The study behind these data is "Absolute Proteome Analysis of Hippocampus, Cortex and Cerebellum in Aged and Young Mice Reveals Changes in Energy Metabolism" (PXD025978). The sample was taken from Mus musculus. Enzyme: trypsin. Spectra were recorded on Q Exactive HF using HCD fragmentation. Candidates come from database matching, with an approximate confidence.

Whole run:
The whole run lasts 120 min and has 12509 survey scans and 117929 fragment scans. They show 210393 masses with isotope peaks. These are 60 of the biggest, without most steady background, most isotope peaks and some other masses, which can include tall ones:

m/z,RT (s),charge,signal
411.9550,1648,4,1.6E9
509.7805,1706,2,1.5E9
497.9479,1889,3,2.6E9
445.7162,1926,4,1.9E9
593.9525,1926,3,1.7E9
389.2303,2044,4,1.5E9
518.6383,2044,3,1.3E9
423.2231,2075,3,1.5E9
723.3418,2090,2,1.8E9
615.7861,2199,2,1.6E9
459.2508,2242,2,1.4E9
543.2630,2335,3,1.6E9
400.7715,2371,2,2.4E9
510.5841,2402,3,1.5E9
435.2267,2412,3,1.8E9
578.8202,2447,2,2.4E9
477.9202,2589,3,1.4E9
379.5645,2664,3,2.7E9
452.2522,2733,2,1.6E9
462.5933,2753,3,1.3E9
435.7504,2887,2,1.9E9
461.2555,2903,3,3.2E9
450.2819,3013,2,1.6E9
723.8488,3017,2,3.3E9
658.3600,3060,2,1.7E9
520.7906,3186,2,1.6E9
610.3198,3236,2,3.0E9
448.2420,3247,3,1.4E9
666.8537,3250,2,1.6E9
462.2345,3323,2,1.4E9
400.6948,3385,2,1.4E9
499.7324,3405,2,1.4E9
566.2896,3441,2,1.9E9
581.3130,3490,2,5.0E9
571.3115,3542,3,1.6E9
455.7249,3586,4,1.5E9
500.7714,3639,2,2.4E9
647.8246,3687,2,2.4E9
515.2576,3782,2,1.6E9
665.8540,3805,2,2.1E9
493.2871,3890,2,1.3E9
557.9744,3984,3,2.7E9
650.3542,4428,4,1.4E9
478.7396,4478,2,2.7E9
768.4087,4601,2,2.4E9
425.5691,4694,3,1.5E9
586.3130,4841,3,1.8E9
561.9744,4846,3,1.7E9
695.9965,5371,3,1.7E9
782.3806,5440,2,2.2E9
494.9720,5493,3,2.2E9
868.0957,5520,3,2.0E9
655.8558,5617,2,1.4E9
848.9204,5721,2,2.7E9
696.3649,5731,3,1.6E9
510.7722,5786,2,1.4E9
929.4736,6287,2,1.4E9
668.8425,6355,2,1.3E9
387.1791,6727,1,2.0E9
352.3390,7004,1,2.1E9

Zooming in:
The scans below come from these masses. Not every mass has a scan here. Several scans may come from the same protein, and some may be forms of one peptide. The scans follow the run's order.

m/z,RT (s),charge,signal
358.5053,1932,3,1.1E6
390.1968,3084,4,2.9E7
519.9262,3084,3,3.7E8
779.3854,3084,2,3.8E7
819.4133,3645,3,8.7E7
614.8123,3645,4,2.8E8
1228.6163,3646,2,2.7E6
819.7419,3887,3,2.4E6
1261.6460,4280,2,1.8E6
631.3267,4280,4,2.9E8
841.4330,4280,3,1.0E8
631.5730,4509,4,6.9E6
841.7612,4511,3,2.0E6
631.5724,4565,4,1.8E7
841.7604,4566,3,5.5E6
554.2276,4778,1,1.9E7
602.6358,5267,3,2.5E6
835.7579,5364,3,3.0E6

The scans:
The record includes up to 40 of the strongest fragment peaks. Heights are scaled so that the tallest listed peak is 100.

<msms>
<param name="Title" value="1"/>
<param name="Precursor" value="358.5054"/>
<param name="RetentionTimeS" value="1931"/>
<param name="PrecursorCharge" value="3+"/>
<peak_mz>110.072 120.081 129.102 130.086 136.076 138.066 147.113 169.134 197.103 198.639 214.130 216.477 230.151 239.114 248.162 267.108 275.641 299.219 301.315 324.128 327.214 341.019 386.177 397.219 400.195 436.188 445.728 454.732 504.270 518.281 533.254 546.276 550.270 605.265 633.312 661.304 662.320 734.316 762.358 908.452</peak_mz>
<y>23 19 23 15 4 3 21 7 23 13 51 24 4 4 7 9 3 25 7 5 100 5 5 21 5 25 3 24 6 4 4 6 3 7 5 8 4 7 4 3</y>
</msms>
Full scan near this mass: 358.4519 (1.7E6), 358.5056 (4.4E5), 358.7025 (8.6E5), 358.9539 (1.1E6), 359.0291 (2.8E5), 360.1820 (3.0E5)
Explained peaks: 267.108: b2, 324.128: b3, 436.188: b7 2+, 239.114: a2, 110.072: Imm-H, 120.081: Imm-F
Call: HEGFERDLA (confidence 35%)

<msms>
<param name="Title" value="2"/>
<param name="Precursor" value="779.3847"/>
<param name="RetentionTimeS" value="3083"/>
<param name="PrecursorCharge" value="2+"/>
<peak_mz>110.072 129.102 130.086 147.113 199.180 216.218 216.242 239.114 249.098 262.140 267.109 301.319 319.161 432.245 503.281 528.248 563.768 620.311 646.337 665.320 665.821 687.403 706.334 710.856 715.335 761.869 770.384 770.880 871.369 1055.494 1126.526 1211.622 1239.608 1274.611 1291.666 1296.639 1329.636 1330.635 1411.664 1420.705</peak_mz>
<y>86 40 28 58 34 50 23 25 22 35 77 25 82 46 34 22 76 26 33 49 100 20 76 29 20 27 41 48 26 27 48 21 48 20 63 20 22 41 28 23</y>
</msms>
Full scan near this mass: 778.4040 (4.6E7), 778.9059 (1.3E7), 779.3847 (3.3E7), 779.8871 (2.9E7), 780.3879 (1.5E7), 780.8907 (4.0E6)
Explained peaks: 147.113: y1, 262.140: y2, 319.161: y3, 432.245: y4, 503.281: y5, 687.403: y7, 1291.666: y12, 646.337: y12 2+, 1420.705: y13, 710.856: y13 2+, 267.109: b2, 871.369: b7, 1055.494: b9, 528.248: b9 2+, 1126.526: b10, 563.768: b10 2+, 1239.608: b11, 620.311: b11 2+, 1296.639: b12, 1411.664: b13, 706.334: b13 2+, 129.102: y1-H2O, 130.086: y1-NH3, 249.098: b2-H2O, 239.114: a2, 1211.622: a11, 770.384: precursor-H2O 2+, 770.880: precursor-NH3 2+, 110.072: Imm-H
Call: HEGFERDLAALGDK (confidence 99%)

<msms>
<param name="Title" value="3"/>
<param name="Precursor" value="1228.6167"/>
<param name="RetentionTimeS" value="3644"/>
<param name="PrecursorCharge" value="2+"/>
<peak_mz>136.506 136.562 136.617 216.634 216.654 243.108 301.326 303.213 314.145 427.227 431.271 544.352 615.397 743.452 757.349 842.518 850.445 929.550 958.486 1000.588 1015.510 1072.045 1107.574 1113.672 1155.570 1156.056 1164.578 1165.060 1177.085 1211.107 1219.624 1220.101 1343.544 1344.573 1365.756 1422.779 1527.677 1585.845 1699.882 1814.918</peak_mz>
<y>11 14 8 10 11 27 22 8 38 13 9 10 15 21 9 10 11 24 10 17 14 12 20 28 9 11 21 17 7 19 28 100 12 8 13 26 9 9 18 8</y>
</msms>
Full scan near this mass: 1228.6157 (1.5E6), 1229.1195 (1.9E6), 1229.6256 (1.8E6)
Explained peaks: 303.213: y2, 431.271: y3, 544.352: y4, 615.397: y5, 743.452: y6, 842.518: y7, 929.550: y8, 1000.588: y9, 1113.672: y10, 1365.756: y12, 1422.779: y13, 1585.845: y14, 1699.882: y15, 850.445: y15 2+, 1814.918: y16, 958.486: y17 2+, 1015.510: y18 2+, 1072.045: y19 2+, 1107.574: y20 2+, 243.108: b2, 314.145: b3, 427.227: b4, 757.349: b7, 1527.677: b14, 1155.570: b21 2+, 1220.101: precursor-NH3 2+
Call: NQALNTDNYGHDLASVQALQRK (confidence 99%)

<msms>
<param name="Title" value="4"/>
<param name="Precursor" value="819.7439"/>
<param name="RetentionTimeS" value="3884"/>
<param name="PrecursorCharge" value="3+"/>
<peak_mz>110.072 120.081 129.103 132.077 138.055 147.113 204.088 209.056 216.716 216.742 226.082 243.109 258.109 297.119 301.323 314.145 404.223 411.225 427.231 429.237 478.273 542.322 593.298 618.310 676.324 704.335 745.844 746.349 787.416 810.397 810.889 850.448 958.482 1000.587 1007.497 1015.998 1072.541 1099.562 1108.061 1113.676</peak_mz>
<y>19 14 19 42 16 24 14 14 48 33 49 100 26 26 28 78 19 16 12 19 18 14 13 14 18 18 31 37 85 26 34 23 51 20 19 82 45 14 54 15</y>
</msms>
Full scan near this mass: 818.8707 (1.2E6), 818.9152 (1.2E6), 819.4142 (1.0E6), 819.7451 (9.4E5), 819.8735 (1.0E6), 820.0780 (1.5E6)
Compared with scan 3, this peptide measures about 0.99 Da heavier. Shared peaks include scan 3's b2, b3, b4, y9, y10, y15 2+ and y17 2+. Shifted by that mass, divided by the ion's charge: scan 3's y18 2+ to 1015.998, y19 2+ to 1072.541, y20 2+ to 1108.061.
Explained peaks: 147.113: y1, 1000.587: y9, 1113.676: y10, 850.448: y15 2+, 958.482: y17 2+, 1015.998: y18 2+, 1072.541: y19 2+, 1108.061: y20 2+, 243.109: b2, 314.145: b3, 427.231: b4, 129.103: y1-H2O, 226.082: b2-NH3, 297.119: b3-NH3, 110.072: Imm-H
Call: NQALN(deam)TDNYGHDLASVQALQRK (confidence 90%)

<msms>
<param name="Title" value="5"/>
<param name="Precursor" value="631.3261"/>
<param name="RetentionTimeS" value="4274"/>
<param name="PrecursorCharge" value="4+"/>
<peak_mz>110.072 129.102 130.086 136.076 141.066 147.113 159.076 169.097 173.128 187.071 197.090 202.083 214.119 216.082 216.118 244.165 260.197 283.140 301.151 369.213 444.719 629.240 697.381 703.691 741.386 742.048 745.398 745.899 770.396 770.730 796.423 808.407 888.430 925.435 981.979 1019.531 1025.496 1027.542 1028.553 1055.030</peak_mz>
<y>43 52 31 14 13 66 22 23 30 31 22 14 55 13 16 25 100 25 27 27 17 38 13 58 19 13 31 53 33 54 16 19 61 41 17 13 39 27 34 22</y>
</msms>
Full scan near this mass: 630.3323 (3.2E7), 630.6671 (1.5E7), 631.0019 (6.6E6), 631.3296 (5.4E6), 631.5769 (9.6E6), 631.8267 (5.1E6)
Explained peaks: 147.113: y1, 260.197: y2, 888.430: y8, 444.719: y8 2+, 1025.496: y9, 1055.030: y19 2+, 703.691: y19 3+, 741.386: y20 3+, 770.396: y21 3+, 808.407: y22 3+, 214.119: b2, 301.151: b3, 129.102: y1-H2O, 130.086: y1-NH3, 197.090: b2-NH3, 283.140: b3-H2O, 697.381: b13-NH3 2+, 141.066: int SA-H2O, 159.076: int SA, 187.071: int GE, 202.083: int NS, 629.240: int PESAED, 110.072: Imm-H, 770.730: y21 3+ M+1
Call: VNSLGETAQRLIQSHPESAEDLK (confidence 90%)

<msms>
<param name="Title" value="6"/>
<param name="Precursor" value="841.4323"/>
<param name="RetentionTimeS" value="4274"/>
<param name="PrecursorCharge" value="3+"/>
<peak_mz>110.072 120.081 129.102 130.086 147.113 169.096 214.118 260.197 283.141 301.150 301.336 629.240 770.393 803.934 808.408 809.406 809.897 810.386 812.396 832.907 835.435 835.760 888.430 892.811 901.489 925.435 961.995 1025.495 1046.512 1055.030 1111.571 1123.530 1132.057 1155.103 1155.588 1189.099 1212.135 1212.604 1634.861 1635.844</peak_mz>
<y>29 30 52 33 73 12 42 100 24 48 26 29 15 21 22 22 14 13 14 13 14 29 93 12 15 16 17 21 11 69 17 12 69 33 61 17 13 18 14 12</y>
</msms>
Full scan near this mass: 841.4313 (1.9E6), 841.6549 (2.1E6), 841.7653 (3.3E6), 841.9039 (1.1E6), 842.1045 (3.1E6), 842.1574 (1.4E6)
Same neutral mass as scan 5, in a different charge state and at about the same time. The peaks in common include scan 5's b3, y1, y2, y8, y9, y19 2+, y21 3+ and y22 3+.
Explained peaks: 147.113: y1, 260.197: y2, 888.430: y8, 1025.495: y9, 961.995: y17 2+, 1055.030: y19 2+, 1111.571: y20 2+, 770.393: y21 3+, 808.408: y22 3+, 214.118: b2, 301.150: b3, 1634.861: b15, 1132.057: b21 2+, 129.102: y1-H2O, 130.086: y1-NH3, 1046.512: y19-NH3 2+, 283.141: b3-H2O, 1123.530: b21-NH3 2+, 835.435: precursor-H2O 3+, 835.760: precursor-NH3 3+, 629.240: int PESAED, 110.072: Imm-H
Call: VNSLGETAQRLIQSHPESAEDLK (confidence 90%)

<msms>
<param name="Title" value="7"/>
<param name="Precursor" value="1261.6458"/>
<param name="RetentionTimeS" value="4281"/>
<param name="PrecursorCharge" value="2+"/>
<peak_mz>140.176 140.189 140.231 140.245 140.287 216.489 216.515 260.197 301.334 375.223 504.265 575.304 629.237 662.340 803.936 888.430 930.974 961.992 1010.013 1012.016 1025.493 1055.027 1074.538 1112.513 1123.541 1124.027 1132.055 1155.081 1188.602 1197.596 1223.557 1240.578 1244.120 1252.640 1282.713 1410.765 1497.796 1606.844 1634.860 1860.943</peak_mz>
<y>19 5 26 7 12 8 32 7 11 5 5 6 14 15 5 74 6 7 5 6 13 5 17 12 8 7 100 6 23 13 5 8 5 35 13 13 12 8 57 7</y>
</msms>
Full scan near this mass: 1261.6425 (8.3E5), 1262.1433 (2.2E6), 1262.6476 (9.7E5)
Same neutral mass as scan 5, at another charge and at about the same time. The peaks in common include scan 5's y2, y8, y9 and y19 2+.
Explained peaks: 260.197: y2, 375.223: y3, 504.265: y4, 575.304: y5, 662.340: y6, 888.430: y8, 1025.493: y9, 1112.513: y10, 1240.578: y11, 961.992: y17 2+, 1055.027: y19 2+, 1155.081: y21 2+, 1282.713: b12, 1410.765: b13, 1497.796: b14, 1634.860: b15, 1860.943: b17, 930.974: b17 2+, 1010.013: b19 2+, 1074.538: b20 2+, 1132.055: b21 2+, 1188.602: b22 2+, 1223.557: y11-NH3, 1123.541: b21-NH3 2+, 1252.640: precursor-H2O 2+, 629.237: int PESAED
Call: VNSLGETAQRLIQSHPESAEDLK (confidence 99%)

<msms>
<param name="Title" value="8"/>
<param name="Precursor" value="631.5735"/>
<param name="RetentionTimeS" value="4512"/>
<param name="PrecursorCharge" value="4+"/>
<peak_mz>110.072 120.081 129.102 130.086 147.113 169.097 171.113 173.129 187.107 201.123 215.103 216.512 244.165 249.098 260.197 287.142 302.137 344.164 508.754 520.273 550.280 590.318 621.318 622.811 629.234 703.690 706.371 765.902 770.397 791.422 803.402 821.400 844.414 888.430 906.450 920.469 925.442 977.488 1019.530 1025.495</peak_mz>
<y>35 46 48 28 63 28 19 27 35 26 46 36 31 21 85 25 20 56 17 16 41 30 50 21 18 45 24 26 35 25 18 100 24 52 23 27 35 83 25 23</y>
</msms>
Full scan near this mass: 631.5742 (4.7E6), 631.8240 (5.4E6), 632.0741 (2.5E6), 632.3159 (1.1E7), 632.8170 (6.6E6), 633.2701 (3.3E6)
Relative to scan 7, this peptide measures about 0.99 Da heavier. The peaks in common include scan 7's y2, y8 and y9.
Explained peaks: 147.113: y1, 260.197: y2, 888.430: y8, 1025.495: y9, 703.690: y19 3+, 770.397: y21 3+, 215.103: b2, 302.137: b3, 621.318: b17 3+, 129.102: y1-H2O, 130.086: y1-NH3, 187.107: a2, 110.072: Imm-H
Call: VN(deam)SLGETAQRLIQSHPESAEDLK (confidence 90%)

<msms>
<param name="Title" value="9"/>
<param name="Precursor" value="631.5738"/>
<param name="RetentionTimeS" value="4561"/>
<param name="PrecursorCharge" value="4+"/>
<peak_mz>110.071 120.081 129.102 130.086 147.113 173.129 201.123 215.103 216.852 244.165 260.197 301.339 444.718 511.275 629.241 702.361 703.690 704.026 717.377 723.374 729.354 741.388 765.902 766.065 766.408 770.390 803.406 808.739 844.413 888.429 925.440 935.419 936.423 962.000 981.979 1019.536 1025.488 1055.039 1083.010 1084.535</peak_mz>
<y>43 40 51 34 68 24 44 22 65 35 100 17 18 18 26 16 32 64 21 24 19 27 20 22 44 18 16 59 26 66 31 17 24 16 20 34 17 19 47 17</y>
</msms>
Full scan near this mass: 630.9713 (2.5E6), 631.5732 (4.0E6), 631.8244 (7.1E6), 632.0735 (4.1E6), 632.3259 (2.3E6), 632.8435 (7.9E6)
The same precursor as scan 8. The peaks in common include scan 8's b2, y1, y2, y8, y9, y19 3+ and y21 3+.
Explained peaks: 147.113: y1, 260.197: y2, 888.429: y8, 444.718: y8 2+, 1025.488: y9, 962.000: y17 2+, 1055.039: y19 2+, 703.690: y19 3+, 741.388: y20 3+, 770.390: y21 3+, 808.739: y22 3+, 215.103: b2, 129.102: y1-H2O, 130.086: y1-NH3, 173.129: int SL-CO, 201.123: int SL, 629.241: int PESAED, 110.071: Imm-H, 704.026: y19 3+ M+1
Call: VN(deam)SLGETAQRLIQSHPESAEDLK (confidence 90%)

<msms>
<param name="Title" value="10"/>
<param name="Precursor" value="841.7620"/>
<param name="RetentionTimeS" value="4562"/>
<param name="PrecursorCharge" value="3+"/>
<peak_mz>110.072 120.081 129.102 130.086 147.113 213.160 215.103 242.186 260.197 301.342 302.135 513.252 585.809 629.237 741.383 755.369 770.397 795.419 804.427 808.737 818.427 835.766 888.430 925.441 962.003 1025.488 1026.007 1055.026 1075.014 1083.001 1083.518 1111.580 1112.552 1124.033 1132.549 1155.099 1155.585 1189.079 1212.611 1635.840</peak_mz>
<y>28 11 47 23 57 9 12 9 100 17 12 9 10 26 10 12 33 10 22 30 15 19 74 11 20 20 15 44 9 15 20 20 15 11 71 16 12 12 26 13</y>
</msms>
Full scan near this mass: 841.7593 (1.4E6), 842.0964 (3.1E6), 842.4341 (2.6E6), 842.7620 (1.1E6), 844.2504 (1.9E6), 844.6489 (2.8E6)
The same neutral mass as scan 8, in a different charge state. The peaks in common include scan 8's b2, b3, y1, y2, y8, y9 and y21 3+.
Explained peaks: 147.113: y1, 260.197: y2, 888.430: y8, 1025.488: y9, 513.252: y9 2+, 962.003: y17 2+, 1055.026: y19 2+, 1111.580: y20 2+, 1155.099: y21 2+, 770.397: y21 3+, 1212.611: y22 2+, 808.737: y22 3+, 215.103: b2, 302.135: b3, 585.809: b11 2+, 1635.840: b15, 818.427: b15 2+, 1075.014: b20 2+, 1132.549: b21 2+, 1189.079: b22 2+, 129.102: y1-H2O, 130.086: y1-NH3, 242.186: y2-H2O, 755.369: b8-H2O, 741.383: b14-NH3 2+, 1124.033: b21-NH3 2+, 835.766: precursor-H2O 3+, 629.237: int PESAED, 110.072: Imm-H
Call: VN(deam)SLGETAQRLIQSHPESAEDLK (confidence 98%)

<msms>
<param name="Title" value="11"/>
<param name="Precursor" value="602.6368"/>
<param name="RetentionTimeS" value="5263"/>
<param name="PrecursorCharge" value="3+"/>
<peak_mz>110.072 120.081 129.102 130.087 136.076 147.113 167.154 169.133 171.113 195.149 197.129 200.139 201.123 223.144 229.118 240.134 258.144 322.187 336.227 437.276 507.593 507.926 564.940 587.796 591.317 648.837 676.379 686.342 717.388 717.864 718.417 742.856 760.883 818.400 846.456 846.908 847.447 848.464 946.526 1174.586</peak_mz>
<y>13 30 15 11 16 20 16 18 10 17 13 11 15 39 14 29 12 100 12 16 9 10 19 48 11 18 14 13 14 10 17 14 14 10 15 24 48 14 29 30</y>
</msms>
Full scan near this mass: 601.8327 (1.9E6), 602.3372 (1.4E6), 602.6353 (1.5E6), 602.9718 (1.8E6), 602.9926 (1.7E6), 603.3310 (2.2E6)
Explained peaks: 322.187: y2, 591.317: y9 2+, 648.837: y10 2+, 760.883: y12 2+, 507.593: y12 3+, 818.400: y13 2+, 846.908: y14 2+, 564.940: y14 3+, 171.113: b2, 742.856: b13 2+, 258.144: a3, 110.072: Imm-H, 120.081: Imm-F, 507.926: y12 3+ M+1
Call: LGDSHDLQRFLSDFR (confidence 90%)

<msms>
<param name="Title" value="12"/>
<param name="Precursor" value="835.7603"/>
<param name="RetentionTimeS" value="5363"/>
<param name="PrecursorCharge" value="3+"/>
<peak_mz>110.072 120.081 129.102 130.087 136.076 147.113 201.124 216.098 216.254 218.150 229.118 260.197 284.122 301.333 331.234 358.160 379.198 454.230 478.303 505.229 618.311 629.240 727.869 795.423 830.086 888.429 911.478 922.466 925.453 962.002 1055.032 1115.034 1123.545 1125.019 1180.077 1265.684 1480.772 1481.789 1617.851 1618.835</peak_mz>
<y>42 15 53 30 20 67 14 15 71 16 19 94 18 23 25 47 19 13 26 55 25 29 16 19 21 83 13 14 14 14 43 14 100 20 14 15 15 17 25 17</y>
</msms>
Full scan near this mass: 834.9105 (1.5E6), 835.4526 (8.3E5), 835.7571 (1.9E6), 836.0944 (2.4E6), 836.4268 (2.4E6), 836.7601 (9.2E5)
Against scan 6, this peptide measures about 17.02 Da lighter. Recurring here: scan 6's y1, y2, y8, y17 2+ and y19 2+. Moved by the same mass, divided by the ion's charge: that scan's b15 to 1617.851, b21 2+ to 1123.545.
Explained peaks: 147.113: y1, 260.197: y2, 888.429: y8, 911.478: y16 2+, 962.002: y17 2+, 1055.032: y19 2+, 284.122: b3, 454.230: b5, 1265.684: b12, 1480.772: b14, 1617.851: b15, 922.466: b17 2+, 1123.545: b21 2+, 1180.077: b22 2+, 129.102: y1-H2O, 130.087: y1-NH3, 379.198: b4-H2O, 1115.034: b21-NH3 2+, 830.086: precursor-NH3 3+, 201.124: int SL, 216.098: int QS, 229.118: int DL, 358.160: int EDL, 629.240: int PESAED, 110.072: Imm-H
Call: VN(-nh3)SLGETAQRLIQSHPESAEDLK (confidence 70%)

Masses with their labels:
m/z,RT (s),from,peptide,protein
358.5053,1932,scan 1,HEGFERDLA (only a guess),"Sptan1, if the peptide is right"
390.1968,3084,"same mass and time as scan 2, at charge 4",HEGFERDLAALGDK,Sptan1
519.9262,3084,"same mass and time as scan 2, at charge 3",HEGFERDLAALGDK,Sptan1
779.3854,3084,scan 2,HEGFERDLAALGDK,Sptan1
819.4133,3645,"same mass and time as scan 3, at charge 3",NQALNTDNYGHDLASVQALQRK,Sptan1
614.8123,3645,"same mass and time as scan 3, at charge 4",NQALNTDNYGHDLASVQALQRK,Sptan1
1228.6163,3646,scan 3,NQALNTDNYGHDLASVQALQRK,Sptan1
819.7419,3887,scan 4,NQALN(deam)TDNYGHDLASVQALQRK,Sptan1
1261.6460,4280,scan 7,VNSLGETAQRLIQSHPESAEDLK,Sptan1
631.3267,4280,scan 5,VNSLGETAQRLIQSHPESAEDLK,Sptan1
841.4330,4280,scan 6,VNSLGETAQRLIQSHPESAEDLK,Sptan1
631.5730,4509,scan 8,VN(deam)SLGETAQRLIQSHPESAEDLK,Sptan1
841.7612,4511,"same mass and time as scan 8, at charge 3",VN(deam)SLGETAQRLIQSHPESAEDLK,Sptan1
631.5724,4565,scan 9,VN(deam)SLGETAQRLIQSHPESAEDLK,Sptan1
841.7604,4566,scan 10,VN(deam)SLGETAQRLIQSHPESAEDLK,Sptan1
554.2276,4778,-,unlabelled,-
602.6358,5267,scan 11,LGDSHDLQRFLSDFR,Sptan1
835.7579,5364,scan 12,VN(-nh3)SLGETAQRLIQSHPESAEDLK (uncertain),"Sptan1, if the peptide is right"

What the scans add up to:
- Scans 2, 3, 4, 5, 6, 7, 8, 9, 10 and 11: 4 peptides of Spectrin alpha chain, non-erythrocytic 1 (Sptan1, P16546). These scans cover residues 1253-1311 and 1335-1349 of its 2472 residues. Scans 1 and 12 may belong here too.